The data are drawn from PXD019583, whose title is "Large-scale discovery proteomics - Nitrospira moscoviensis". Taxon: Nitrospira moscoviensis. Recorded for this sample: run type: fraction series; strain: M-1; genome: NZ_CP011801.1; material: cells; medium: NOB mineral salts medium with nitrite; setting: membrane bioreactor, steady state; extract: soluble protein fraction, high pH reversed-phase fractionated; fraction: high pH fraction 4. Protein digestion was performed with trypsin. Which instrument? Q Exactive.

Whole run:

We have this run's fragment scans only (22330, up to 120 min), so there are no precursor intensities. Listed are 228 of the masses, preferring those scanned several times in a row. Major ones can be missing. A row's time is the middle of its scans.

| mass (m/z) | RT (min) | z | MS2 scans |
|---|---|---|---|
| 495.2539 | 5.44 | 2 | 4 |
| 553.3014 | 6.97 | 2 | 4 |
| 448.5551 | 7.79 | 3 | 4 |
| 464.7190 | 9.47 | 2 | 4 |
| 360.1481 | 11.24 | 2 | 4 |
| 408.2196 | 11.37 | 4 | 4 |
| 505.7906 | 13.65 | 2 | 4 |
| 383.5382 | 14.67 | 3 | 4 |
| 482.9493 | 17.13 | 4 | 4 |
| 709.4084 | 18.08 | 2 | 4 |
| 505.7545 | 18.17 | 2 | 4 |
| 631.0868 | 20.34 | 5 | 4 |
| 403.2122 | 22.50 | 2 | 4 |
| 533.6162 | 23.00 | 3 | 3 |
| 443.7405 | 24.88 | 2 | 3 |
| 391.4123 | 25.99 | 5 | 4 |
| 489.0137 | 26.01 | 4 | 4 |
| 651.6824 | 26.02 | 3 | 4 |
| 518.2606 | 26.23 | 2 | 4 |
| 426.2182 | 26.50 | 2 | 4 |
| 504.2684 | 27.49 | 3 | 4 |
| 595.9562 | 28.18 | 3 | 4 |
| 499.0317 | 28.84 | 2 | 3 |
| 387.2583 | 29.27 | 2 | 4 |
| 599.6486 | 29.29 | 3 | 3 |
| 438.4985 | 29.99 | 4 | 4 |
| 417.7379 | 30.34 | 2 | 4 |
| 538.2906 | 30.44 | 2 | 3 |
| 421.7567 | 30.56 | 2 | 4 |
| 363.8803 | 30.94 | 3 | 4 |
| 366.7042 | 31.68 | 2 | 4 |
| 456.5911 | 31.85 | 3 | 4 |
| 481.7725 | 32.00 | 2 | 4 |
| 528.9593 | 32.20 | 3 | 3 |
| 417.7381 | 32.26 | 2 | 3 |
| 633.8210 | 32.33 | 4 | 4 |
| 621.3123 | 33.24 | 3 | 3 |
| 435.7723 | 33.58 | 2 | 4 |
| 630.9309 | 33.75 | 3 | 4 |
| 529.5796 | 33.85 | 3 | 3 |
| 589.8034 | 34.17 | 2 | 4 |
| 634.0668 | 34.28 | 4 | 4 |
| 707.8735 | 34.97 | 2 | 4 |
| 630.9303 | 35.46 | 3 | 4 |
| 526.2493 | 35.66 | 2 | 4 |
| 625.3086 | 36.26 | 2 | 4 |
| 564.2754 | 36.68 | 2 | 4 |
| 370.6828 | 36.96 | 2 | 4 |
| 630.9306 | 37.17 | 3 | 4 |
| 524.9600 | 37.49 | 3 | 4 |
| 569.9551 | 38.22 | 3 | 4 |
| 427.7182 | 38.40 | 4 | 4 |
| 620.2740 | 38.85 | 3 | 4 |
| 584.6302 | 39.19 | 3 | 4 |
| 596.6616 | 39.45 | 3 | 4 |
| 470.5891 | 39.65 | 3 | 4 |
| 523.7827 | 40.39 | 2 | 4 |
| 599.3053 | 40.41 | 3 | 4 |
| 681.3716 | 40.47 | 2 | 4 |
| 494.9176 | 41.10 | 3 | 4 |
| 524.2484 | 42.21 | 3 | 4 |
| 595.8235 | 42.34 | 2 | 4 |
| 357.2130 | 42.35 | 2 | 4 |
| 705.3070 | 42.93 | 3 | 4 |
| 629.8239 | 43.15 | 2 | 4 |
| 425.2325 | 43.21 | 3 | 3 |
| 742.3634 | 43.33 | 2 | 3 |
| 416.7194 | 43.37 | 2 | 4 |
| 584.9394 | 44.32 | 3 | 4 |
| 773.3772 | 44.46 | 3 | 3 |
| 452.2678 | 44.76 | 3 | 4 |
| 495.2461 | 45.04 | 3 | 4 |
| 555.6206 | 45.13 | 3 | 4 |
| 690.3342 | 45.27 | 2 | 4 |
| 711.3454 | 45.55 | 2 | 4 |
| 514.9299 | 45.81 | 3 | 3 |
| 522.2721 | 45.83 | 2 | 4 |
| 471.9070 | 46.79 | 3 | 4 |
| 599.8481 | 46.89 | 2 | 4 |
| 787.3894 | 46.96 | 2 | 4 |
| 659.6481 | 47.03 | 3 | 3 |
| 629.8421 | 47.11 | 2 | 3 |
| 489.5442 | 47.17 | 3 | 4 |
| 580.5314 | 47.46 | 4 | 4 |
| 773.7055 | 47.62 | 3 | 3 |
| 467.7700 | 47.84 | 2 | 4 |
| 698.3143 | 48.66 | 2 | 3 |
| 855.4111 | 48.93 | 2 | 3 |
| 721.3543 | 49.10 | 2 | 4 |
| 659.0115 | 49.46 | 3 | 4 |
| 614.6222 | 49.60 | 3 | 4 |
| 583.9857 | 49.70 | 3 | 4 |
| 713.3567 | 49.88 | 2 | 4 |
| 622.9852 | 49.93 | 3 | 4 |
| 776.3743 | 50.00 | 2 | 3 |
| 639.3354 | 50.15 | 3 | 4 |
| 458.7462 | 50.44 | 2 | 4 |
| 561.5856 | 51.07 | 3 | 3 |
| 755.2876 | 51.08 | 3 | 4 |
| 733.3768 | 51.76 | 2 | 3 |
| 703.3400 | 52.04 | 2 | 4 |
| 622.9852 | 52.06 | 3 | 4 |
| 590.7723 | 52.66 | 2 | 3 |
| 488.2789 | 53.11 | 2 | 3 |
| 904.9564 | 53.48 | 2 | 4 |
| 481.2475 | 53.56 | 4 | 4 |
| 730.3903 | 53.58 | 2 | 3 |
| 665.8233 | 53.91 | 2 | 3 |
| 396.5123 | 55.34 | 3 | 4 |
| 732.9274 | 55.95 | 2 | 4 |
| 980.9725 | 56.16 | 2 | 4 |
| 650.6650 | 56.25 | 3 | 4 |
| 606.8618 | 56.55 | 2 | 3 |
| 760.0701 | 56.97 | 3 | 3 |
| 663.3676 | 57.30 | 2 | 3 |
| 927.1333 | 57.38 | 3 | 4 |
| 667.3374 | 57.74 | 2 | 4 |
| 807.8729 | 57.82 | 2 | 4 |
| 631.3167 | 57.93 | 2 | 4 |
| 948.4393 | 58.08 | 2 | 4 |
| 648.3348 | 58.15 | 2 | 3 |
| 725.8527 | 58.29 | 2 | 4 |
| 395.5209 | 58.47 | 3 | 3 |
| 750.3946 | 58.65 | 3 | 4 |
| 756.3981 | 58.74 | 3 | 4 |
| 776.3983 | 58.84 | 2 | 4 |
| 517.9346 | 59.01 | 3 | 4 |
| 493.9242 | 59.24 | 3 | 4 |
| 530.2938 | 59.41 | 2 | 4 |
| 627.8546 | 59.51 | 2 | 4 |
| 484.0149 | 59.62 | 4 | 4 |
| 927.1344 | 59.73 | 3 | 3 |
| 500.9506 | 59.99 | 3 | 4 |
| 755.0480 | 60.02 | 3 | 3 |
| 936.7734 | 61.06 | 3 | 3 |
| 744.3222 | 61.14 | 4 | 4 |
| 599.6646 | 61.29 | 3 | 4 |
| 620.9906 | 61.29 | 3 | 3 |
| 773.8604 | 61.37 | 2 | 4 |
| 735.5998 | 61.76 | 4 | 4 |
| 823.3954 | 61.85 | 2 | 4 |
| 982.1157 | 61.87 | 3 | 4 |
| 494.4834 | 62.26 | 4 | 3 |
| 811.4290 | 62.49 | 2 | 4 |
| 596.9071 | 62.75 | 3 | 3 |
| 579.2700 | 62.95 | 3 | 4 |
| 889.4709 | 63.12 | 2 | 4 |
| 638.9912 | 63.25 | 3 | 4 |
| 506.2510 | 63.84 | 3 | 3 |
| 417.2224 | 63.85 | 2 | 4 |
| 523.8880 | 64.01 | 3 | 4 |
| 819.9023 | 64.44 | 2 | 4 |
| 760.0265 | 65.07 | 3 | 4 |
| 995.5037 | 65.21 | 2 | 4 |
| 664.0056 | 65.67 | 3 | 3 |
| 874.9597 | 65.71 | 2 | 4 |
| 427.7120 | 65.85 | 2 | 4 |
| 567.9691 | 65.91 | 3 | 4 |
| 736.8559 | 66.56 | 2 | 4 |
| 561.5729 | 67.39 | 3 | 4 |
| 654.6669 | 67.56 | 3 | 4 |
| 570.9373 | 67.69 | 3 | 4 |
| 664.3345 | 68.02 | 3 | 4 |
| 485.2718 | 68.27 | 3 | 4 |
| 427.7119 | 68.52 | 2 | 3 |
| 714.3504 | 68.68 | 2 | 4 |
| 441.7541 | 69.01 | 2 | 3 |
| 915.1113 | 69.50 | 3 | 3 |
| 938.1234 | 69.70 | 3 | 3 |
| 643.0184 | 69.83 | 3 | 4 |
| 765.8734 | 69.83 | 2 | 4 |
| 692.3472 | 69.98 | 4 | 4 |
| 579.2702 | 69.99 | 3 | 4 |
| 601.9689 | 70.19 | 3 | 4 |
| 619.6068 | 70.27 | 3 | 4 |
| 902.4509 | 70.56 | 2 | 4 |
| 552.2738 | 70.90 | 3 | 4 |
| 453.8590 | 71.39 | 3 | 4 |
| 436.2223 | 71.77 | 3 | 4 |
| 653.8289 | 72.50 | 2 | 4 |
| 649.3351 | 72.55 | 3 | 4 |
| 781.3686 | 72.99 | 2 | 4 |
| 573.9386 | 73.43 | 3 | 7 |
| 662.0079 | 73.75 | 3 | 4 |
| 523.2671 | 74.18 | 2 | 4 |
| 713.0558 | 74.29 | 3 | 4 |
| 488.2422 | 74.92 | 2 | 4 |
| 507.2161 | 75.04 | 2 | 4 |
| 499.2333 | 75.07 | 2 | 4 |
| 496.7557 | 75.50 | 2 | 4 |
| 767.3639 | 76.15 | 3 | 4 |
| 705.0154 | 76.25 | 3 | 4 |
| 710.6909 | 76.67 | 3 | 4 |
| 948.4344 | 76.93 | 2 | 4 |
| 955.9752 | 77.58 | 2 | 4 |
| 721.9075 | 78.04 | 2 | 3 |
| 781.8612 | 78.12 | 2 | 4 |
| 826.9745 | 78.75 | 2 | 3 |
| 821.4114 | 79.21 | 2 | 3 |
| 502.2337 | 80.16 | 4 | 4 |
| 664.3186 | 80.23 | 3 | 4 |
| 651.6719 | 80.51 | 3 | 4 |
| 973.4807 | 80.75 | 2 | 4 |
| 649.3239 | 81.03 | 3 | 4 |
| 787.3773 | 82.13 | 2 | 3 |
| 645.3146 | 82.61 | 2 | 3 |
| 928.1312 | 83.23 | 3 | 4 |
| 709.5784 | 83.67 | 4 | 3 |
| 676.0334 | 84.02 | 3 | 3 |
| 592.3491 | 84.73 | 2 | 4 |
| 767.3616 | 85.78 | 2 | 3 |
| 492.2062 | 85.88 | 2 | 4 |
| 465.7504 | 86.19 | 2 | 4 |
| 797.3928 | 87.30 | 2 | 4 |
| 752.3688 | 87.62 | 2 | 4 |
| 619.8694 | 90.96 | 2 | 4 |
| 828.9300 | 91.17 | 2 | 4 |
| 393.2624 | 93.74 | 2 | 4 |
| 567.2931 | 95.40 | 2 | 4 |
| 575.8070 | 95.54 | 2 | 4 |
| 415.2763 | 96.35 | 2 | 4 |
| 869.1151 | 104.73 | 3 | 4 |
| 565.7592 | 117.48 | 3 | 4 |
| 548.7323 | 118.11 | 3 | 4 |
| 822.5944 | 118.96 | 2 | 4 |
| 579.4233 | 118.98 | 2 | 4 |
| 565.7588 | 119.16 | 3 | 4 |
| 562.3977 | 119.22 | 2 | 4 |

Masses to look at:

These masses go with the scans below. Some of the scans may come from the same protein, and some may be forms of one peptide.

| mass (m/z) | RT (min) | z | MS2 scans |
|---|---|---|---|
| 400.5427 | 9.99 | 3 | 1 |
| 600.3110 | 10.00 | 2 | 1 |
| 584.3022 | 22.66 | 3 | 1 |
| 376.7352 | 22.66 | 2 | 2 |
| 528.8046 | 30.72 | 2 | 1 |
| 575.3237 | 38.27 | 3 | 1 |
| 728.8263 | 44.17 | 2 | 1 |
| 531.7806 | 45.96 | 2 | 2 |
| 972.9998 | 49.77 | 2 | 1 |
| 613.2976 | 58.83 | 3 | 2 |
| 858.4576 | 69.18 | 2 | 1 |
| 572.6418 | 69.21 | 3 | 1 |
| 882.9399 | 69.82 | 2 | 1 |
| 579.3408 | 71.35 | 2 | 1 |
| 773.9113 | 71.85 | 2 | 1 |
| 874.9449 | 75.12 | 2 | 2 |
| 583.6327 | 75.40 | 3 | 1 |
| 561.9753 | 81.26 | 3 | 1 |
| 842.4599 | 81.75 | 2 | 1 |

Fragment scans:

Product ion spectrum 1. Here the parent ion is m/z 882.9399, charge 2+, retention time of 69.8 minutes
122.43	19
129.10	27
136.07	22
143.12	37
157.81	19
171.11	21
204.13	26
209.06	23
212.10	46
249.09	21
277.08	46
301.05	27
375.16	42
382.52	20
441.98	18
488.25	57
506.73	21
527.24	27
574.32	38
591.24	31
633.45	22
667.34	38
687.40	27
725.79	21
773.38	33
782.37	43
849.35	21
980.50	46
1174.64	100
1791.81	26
Marked peaks:
mz,ion
129.10,y1-H2O+
136.07,Y immonium
204.13,y2+
249.09,a2+
277.08,b2+
488.25,int(PGVYA)
527.24,b5-CH4SO+
574.32,y6+
591.24,b5+
687.40,y7+
1174.64,y12+
Potential peptides:
1) M(ox)ETNVPGVYAIGDVVGK: good, 90%
Source protein: Dihydrolipoyl dehydrogenase (lpd, A0A0K2GBB3)

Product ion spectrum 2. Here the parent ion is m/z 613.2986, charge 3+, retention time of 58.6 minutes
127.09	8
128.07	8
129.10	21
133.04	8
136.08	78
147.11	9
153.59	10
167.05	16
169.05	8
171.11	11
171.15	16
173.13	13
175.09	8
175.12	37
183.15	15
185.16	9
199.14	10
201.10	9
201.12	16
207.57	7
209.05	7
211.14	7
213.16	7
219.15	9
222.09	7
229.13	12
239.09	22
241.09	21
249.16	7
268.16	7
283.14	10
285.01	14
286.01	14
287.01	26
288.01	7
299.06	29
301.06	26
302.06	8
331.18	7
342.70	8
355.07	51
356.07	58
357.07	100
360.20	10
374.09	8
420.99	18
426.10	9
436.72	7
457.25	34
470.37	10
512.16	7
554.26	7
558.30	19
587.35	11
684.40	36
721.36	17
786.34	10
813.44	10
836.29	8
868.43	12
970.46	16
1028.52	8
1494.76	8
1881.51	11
Marked peaks:
mz,ion
136.08,Y immonium
175.12,y1+
229.13,y4++
249.16,a2+
360.20,y3+
457.25,y4+
558.30,y5+
721.36,y6+
786.34,b7+
868.43,y7+
970.46,b9+
Potential peptides:
1) YLGEHEGIAFYTPGQR: good, 90%
Source protein: tRNA-specific 2-thiouridylase MnmA (mnmA, A0A0K2G703)

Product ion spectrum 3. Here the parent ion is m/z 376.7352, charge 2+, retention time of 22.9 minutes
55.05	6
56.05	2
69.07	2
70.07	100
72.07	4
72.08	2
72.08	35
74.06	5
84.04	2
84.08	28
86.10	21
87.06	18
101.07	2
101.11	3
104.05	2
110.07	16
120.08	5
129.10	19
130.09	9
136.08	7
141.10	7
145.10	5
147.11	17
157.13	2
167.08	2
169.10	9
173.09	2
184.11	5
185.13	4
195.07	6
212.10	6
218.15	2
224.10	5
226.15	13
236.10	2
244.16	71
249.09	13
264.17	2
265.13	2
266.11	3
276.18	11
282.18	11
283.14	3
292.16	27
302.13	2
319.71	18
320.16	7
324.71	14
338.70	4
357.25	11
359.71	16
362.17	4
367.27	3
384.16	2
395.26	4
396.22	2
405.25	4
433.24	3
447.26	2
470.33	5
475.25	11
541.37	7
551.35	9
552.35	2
Marked peaks:
mz,ion
70.07,P immonium
84.08,K-NH3 immonium
86.10,L/I immonium
101.11,K immonium
129.10,y1-H2O+
130.09,y1-NH3+
147.11,y1+
157.13,a2+
185.13,b2+
226.15,y2-H2O+
244.16,y2+
264.17,b3-H2O+
282.18,b3+
Potential peptides:
1) AIPGIGPK: tentative, 40%
2) PGAGLLPK: speculative, 15%
More than one sequence is compatible with the scan.
Source protein: DNA polymerase IV (dbh, A0A0K2GIQ3), if the peptide is right

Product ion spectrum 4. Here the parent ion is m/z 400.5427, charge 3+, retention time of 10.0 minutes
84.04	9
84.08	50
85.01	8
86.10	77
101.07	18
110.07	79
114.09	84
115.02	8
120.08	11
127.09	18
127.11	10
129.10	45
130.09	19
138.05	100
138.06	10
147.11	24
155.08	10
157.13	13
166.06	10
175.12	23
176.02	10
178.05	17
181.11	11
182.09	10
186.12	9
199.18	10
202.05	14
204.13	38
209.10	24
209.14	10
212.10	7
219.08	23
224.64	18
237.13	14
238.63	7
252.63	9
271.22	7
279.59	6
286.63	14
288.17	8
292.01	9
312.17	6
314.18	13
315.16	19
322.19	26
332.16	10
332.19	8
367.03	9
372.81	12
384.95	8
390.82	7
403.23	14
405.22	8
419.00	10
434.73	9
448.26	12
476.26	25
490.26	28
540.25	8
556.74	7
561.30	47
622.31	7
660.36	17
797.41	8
Marked peaks:
mz,ion
84.04,Q-NH3 immonium
84.08,K-NH3 immonium
86.10,L/I immonium
101.07,Q immonium
110.07,H immonium
129.10,y1-H2O+
130.09,y1-NH3+
147.11,y1+
155.08,b2-CH4SO+
186.12,y2-H2O+
204.13,y2+
219.08,b2+
314.18,y3-H2O+
315.16,y3-NH3+
322.19,int(LAH)
332.16,b3+
332.19,y3+
403.23,y4+
434.73,b9++
476.26,b5-CH4SO+
490.26,y5+
540.25,b5+
561.30,y6+
660.36,y7+
797.41,y8+
Potential peptides:
1) AM(ox)LAHVASAQGK: firm, 99%
Source protein: Dihydrolipoyl dehydrogenase (lpd, A0A0K2GBB3)

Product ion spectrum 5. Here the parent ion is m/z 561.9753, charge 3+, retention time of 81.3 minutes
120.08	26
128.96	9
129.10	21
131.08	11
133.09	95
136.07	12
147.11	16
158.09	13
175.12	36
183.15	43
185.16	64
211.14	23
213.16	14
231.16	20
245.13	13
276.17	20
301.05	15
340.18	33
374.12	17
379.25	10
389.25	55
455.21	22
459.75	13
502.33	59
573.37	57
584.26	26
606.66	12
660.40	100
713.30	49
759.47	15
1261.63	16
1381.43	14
Marked peaks:
mz,ion
158.09,y1-NH3+
175.12,y1+
183.15,int(LP-CO)
185.16,a2+
211.14,int(LP)
213.16,b2+
276.17,y2+
340.18,int(PLE)
374.12,int(EDE)
389.25,y3+
455.21,int(PLED)
502.33,y4+
573.37,y5+
660.40,y6+
713.30,int(PLEDEE)
759.47,y7+
1261.63,y11+
Potential peptides:
1) VLPLEDEEVSAIITR: firm, 99%
Source protein: Dihydrolipoyl dehydrogenase (lpd, A0A0K2GBB3)

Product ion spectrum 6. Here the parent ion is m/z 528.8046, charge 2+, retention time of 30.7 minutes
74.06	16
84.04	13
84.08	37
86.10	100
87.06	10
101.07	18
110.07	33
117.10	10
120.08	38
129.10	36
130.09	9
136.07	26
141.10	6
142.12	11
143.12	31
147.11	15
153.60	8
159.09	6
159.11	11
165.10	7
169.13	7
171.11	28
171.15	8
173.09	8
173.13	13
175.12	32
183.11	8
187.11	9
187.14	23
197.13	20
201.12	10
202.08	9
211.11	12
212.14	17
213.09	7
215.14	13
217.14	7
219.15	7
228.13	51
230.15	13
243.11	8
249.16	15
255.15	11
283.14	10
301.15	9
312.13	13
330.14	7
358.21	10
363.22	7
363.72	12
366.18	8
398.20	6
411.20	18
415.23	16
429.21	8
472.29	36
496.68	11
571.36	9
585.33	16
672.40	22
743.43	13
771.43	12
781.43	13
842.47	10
Marked peaks:
mz,ion
74.06,T immonium
84.08,K-NH3 immonium
86.10,L/I immonium
87.06,N immonium
129.10,y1-H2O+
130.09,y1-NH3+
147.11,y1+
187.14,a2+
197.13,b2-H2O+
215.14,b2+
228.13,int(GIG)
358.21,y3+
398.20,y4-NH3+
415.23,y4+
585.33,y6+
771.43,y8+
842.47,y9+
Potential peptides:
1) LTASVGIGPNK: firm, 99%
Source protein: DNA polymerase IV (dbh, A0A0K2GIQ3)

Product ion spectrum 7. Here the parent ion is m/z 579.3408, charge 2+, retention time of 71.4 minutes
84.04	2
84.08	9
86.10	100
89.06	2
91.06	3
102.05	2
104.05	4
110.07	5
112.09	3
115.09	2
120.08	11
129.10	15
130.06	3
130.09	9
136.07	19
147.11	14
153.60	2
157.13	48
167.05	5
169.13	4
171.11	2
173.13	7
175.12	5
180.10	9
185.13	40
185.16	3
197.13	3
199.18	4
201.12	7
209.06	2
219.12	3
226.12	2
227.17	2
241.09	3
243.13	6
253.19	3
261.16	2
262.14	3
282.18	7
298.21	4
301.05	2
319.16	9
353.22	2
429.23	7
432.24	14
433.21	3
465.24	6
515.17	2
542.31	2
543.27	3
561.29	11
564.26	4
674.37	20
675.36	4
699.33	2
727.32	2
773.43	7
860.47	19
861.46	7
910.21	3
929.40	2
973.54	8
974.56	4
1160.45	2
Marked peaks:
mz,ion
84.04,E-H2O immonium
84.08,K-NH3 immonium
86.10,L/I immonium
102.05,E immonium
129.10,y1-H2O+
130.09,y1-NH3+
147.11,y1+
157.13,a2+
171.11,int(LG)
173.13,int(LS-CO)
185.13,b2+
199.18,int(LL-CO)
201.12,int(LS)
227.17,int(LL)
243.13,int(IE)
262.14,y2+
298.21,b3+
319.16,y3+
429.23,int(SVIE)
432.24,y4+
543.27,y5-H2O+
561.29,y5+
674.37,y6+
773.43,y7+
860.47,y8+
973.54,y9+
Potential peptides:
1) ALLSVIELGDK: firm, 99%
Source protein: Dihydrolipoyl dehydrogenase (lpd, A0A0K2GBB3)

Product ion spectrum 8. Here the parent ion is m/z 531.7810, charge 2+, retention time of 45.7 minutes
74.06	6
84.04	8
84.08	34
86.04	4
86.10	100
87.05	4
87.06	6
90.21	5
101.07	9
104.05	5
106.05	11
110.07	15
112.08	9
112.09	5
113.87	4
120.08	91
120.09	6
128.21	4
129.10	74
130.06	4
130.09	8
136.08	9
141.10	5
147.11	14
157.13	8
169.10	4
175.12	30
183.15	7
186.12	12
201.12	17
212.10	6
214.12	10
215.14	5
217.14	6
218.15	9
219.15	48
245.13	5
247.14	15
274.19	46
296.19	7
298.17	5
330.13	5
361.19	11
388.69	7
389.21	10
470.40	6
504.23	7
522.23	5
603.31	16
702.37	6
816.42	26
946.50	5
Marked peaks:
mz,ion
87.06,N immonium
112.09,R-NH3 immonium
120.08,F immonium
175.12,y1+
219.15,a2+
247.14,b2+
274.19,y2+
330.13,int(VDD)
361.19,b3+
389.21,y3+
504.23,y4+
603.31,y5+
702.37,y6+
816.42,y7+
Potential peptides:
1) FVNVVDDVR: firm, 99%
Source protein: Biopolymer transport protein exbD (exbD, A0A0K2G8T1)

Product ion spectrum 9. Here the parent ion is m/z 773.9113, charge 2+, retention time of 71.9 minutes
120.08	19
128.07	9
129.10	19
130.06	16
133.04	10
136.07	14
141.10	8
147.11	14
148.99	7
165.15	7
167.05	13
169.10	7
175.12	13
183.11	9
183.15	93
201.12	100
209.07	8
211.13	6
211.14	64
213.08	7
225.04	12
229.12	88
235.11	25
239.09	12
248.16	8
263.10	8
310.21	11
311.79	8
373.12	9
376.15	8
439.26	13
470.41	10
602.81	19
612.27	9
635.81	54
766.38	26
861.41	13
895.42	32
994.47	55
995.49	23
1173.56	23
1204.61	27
Marked peaks:
mz,ion
129.10,y1-H2O+
133.04,C(cam) immonium
147.11,y1+
183.15,int(LP-CO)
201.12,a2+
211.14,int(LP)
229.12,b2+
248.16,y2+
310.21,int(PIV)
439.26,b4+
602.81,y11++
766.38,y7+
895.42,y8+
994.47,y9+
1204.61,y11+
Potential peptides:
1) DLLPIVEGC(cam)TVTTK at M+1: firm, 99%
Source protein: ATP-dependent protease ATPase subunit HslU (hslU, A0A0K2G716)

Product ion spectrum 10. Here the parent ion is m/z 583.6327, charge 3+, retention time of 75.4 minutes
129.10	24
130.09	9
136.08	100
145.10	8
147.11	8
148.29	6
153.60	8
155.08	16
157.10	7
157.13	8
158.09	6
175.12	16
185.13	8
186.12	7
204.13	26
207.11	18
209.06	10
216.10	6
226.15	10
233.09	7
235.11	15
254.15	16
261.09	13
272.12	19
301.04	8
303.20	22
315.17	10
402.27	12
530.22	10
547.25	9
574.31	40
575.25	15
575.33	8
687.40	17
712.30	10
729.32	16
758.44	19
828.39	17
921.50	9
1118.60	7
Compared with scan 1, the neutral mass is about 15.99 Da lighter. Recurring here: scan 1's y2+, y6+ and y7+. Moved by the same mass: scan 1's b2+ to 261.09, b5+ to 575.25.
Marked peaks:
mz,ion
129.10,y1-H2O+
130.09,y1-NH3+
136.08,Y immonium
147.11,y1+
155.08,int(PG)
157.10,int(GV)
157.13,int(AI-CO)
185.13,int(AI)
186.12,y2-H2O+
204.13,y2+
207.11,int(YA-CO)
216.10,int(TN)
233.09,a2+
235.11,int(YA)
254.15,int(VPG)
261.09,b2+
272.12,int(GDV)
303.20,y3+
315.17,int(TNV)
402.27,y4+
547.25,a5+
574.31,y6+
575.25,b5+
687.40,y7+
712.30,b7-NH3+
729.32,b7+
758.44,y8+
828.39,b8+
921.50,y9+
Potential peptides:
1) METNVPGVYAIGDVVGK: firm, 99%
Source protein: Dihydrolipoyl dehydrogenase (lpd, A0A0K2GBB3)

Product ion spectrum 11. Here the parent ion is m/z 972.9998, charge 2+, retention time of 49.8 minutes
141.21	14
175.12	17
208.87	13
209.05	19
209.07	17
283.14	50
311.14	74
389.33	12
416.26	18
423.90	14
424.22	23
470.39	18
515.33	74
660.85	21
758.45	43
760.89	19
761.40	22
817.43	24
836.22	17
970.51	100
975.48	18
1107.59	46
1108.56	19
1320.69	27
Marked peaks:
mz,ion
175.12,y1+
283.14,a2+
311.14,b2+
416.26,y3+
424.22,b3+
515.33,y4+
660.85,y12++
758.45,y6+
760.89,y14++
761.40,y14++ M+1
817.43,y15++
970.51,y8+
1107.59,y9+
1320.69,y12+
Potential peptides:
1) YFLAEGGVHPDKDVQIR at M+1: firm, 99%
Source protein: Putative nitrate ABC transporter, nitrate binding protein NrtA (NITMOv2_1271, A0A0K2GA00)

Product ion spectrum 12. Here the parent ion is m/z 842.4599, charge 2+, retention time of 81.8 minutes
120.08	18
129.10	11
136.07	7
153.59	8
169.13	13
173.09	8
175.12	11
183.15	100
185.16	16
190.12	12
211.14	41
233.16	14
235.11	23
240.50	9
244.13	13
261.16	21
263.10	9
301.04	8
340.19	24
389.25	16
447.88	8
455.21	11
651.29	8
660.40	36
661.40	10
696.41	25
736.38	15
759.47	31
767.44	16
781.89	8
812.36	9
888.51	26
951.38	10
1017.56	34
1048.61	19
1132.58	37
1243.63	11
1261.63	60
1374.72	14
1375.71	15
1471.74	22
The same neutral mass as scan 5, in a different charge state and at about the same time. Shared peaks include that scan's y1+, y3+, y6+, y7+ and y11+.
Marked peaks:
mz,ion
175.12,y1+
183.15,int(LP-CO)
185.16,a2+
211.14,int(LP)
340.19,int(PLE)
389.25,y3+
455.21,int(PLED)
660.40,y6+
736.38,y13++
759.47,y7+
888.51,y8+
1017.56,y9+
1132.58,y10+
1243.63,y11-H2O+
1261.63,y11+
1374.72,y12+
1471.74,y13+
Potential peptides:
1) VLPLEDEEVSAIITR: firm, 99%
Source protein: Dihydrolipoyl dehydrogenase (lpd, A0A0K2GBB3)

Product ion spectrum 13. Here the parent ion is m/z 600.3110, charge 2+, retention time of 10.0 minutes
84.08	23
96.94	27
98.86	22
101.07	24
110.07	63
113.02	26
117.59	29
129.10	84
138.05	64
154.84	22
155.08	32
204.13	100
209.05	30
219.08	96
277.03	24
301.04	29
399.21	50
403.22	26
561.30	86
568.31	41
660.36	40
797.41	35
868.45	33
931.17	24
The same neutral mass as scan 4, in a different charge state and at about the same time. Shared peaks include that scan's b2+, y2+, y6+ and y7+.
Marked peaks:
mz,ion
84.08,K-NH3 immonium
101.07,Q immonium
110.07,H immonium
129.10,y1-H2O+
155.08,b2-CH4SO+
204.13,y2+
219.08,b2+
399.21,y8++
561.30,y6+
568.31,p-CH4SO++
660.36,y7+
868.45,b9+
Potential peptides:
1) AM(ox)LAHVASAQGK: firm, 99%
Source protein: Dihydrolipoyl dehydrogenase (lpd, A0A0K2GBB3)

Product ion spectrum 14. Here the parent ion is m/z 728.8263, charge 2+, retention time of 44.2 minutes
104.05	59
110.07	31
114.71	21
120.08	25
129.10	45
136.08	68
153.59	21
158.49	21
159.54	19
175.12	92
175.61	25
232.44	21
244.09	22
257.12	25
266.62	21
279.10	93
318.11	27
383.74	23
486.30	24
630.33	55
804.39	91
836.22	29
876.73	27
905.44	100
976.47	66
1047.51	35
Marked peaks:
mz,ion
104.05,M immonium
136.08,Y immonium
175.12,y1+
279.10,b2+
318.11,int(DMA)
630.33,y5+
804.39,y7+
905.44,y8+
976.47,y9+
1047.51,y10+
Potential peptides:
1) YDMAATSSPVMQR: firm, 99%
Source protein: Acetoacetate metabolism regulatory protein AtoC (atoC, A0A0K2GID8)

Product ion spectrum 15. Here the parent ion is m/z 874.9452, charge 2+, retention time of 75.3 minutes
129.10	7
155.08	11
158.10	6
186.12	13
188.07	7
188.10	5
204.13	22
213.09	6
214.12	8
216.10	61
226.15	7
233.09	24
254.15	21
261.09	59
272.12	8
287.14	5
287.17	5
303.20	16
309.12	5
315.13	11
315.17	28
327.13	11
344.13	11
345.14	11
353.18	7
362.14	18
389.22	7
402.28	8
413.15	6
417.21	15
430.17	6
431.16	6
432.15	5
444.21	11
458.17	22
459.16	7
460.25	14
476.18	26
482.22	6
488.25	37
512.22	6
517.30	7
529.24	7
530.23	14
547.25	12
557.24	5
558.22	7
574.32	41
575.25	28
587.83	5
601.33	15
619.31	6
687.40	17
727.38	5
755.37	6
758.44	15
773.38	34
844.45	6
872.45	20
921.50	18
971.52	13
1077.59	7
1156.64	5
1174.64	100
The same neutral mass as scan 10, in a different charge state and at about the same time. Shared peaks include that scan's b2+, b5+, y2+, y3+, y6+, y7+, y8+ and y9+.
Marked peaks:
mz,ion
129.10,y1-H2O+
155.08,int(PG)
186.12,y2-H2O+
188.10,int(TN-CO)
204.13,y2+
214.12,int(NV)
216.10,int(TN)
233.09,a2+
254.15,int(VPG)
261.09,b2+
272.12,int(GDV)
303.20,y3+
315.17,int(TNV)
327.13,int(ETN-H2O)
344.13,b3-H2O+
345.14,int(ETN)
362.14,b3+
417.21,int(PGVY)
444.21,int(ETNV)
458.17,b4-H2O+
476.18,b4+
488.25,int(PGVYA)
517.30,y5+
547.25,a5+
557.24,b5-H2O+
558.22,b5-NH3+
574.32,y6+
575.25,b5+
587.83,y12++
601.33,int(PGVYAI)
687.40,y7+
758.44,y8+
921.50,y9+
1077.59,y11+
1156.64,y12-H2O+
1174.64,y12+
Potential peptides:
1) METNVPGVYAIGDVVGK: firm, 99%
Source protein: Dihydrolipoyl dehydrogenase (lpd, A0A0K2GBB3)

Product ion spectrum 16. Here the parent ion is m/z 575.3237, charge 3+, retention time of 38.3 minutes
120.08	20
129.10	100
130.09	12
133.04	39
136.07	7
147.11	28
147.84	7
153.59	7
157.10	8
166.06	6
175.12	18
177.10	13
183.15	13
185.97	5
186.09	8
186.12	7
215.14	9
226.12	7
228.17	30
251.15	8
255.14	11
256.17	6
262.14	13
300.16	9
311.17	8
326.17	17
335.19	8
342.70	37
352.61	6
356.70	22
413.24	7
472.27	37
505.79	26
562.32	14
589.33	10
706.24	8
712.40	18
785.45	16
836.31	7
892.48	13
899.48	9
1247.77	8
Marked peaks:
mz,ion
129.10,y1-H2O+
130.09,y1-NH3+
147.11,y1+
251.15,b2+
262.14,y2+
326.17,int(PLD)
356.70,b6++
413.24,b7++
472.27,y4+
505.79,b9++
562.32,b10++
712.40,b6+
899.48,y8+
Potential peptides:
1) IHRPAHLANLEPLDK: firm, 99%
Source protein: YciI-like protein (NITMOv2_0817, A0A0K2G9H3)

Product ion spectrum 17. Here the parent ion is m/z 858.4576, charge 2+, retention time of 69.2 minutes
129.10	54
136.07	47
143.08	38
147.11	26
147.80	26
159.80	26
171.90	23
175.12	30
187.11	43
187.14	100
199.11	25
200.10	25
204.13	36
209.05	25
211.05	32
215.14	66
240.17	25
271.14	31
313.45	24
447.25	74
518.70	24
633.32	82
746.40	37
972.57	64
Marked peaks:
mz,ion
129.10,y1-H2O+
143.08,b2+
147.11,y1+
187.11,y2-NH3+
200.10,int(AQ)
204.13,y2+
271.14,b3+
447.25,y5+
633.32,y7+
746.40,y8+
972.57,y10+
Potential peptides:
1) AAQSDATVLLLGESGVGK: good, 90%
Source protein: Acetoacetate metabolism regulatory protein AtoC (atoC, A0A0K2GID8)

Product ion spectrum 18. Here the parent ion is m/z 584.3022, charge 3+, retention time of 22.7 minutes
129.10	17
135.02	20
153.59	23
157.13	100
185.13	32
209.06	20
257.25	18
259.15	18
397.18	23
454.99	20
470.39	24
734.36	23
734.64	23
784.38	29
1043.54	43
Marked peaks:
mz,ion
129.10,y1-H2O+
157.13,a2+
185.13,b2+
734.36,y13++
1043.54,y9+
Potential peptides:
1) AIVDATHYASNPAHRK: tentative, 60%
Source protein: Putative nitrate ABC transporter, nitrate binding protein NrtA (NITMOv2_1271, A0A0K2GA00), if the peptide is right

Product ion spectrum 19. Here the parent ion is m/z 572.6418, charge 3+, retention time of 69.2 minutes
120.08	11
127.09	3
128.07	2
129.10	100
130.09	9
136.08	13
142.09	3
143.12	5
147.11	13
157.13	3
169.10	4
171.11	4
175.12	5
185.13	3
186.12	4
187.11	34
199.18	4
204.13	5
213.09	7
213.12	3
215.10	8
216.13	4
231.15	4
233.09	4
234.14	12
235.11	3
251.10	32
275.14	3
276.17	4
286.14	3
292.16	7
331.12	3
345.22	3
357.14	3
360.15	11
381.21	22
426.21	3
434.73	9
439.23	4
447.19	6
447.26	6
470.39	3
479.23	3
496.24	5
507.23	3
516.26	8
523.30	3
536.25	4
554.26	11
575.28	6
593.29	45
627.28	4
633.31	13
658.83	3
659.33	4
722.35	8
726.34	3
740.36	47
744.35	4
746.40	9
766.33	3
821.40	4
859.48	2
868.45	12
The same neutral mass as scan 17, in a different charge state and at about the same time. The peaks in common include that scan's y1+, y2+, y5+, y7+ and y8+.
Marked peaks:
mz,ion
129.10,y1-H2O+
130.09,y1-NH3+
147.11,y1+
186.12,y2-H2O+
187.11,y2-NH3+
204.13,y2+
447.26,y5+
627.28,b7-H2O+
633.31,y7+
726.34,b8-H2O+
744.35,b8+
746.40,y8+
859.48,y9+
Potential peptides:
1) AAQSDATVLLLGESGVGK: good, 90%
Source protein: Acetoacetate metabolism regulatory protein AtoC (atoC, A0A0K2GID8)

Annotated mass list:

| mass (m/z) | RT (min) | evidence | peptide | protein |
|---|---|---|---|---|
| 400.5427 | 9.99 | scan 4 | AM(ox)LAHVASAQGK | lpd |
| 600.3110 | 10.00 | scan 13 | AM(ox)LAHVASAQGK | lpd |
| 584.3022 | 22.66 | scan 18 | AIVDATHYASNPAHRK (uncertain) | Putative nitrate ABC transporter, nitrate binding protein NrtA (A0A0K2GA00), if the peptide is right |
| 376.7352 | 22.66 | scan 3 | AIPGIGPK (only a guess) | dbh, if the peptide is right |
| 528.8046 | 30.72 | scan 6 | LTASVGIGPNK | dbh |
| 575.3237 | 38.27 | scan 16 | IHRPAHLANLEPLDK | YciI-like protein (A0A0K2G9H3) |
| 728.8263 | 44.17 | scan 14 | YDMAATSSPVMQR | atoC |
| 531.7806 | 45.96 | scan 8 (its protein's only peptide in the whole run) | FVNVVDDVR | exbD (rests on one peptide) |
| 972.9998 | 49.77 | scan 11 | YFLAEGGVHPDKDVQIR at M+1 | Putative nitrate ABC transporter, nitrate binding protein NrtA (A0A0K2GA00) |
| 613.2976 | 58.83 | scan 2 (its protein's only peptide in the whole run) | YLGEHEGIAFYTPGQR | mnmA (rests on one peptide) |
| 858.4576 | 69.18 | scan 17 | AAQSDATVLLLGESGVGK | atoC |
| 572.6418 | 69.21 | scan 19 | AAQSDATVLLLGESGVGK | atoC |
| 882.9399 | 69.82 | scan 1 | M(ox)ETNVPGVYAIGDVVGK | lpd |
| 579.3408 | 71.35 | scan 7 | ALLSVIELGDK | lpd |
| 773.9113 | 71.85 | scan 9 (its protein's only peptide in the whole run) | DLLPIVEGC(cam)TVTTK at M+1 | hslU (rests on one peptide) |
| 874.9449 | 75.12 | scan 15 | METNVPGVYAIGDVVGK | lpd |
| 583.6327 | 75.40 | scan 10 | METNVPGVYAIGDVVGK | lpd |
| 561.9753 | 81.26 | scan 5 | VLPLEDEEVSAIITR | lpd |
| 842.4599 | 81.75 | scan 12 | VLPLEDEEVSAIITR | lpd |

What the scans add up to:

- Scans 1, 4, 5, 7, 10, 12, 13 and 15: 4 peptides of Dihydrolipoyl dehydrogenase (lpd, A0A0K2GBB3). These scans cover residues 52-62, 209-223 and 297-325 of its 477 residues.
- Scans 14, 17 and 19: 2 peptides of Acetoacetate metabolism regulatory protein AtoC (atoC, A0A0K2GID8). These scans cover residues 138-150 and 158-175 of its 451 residues.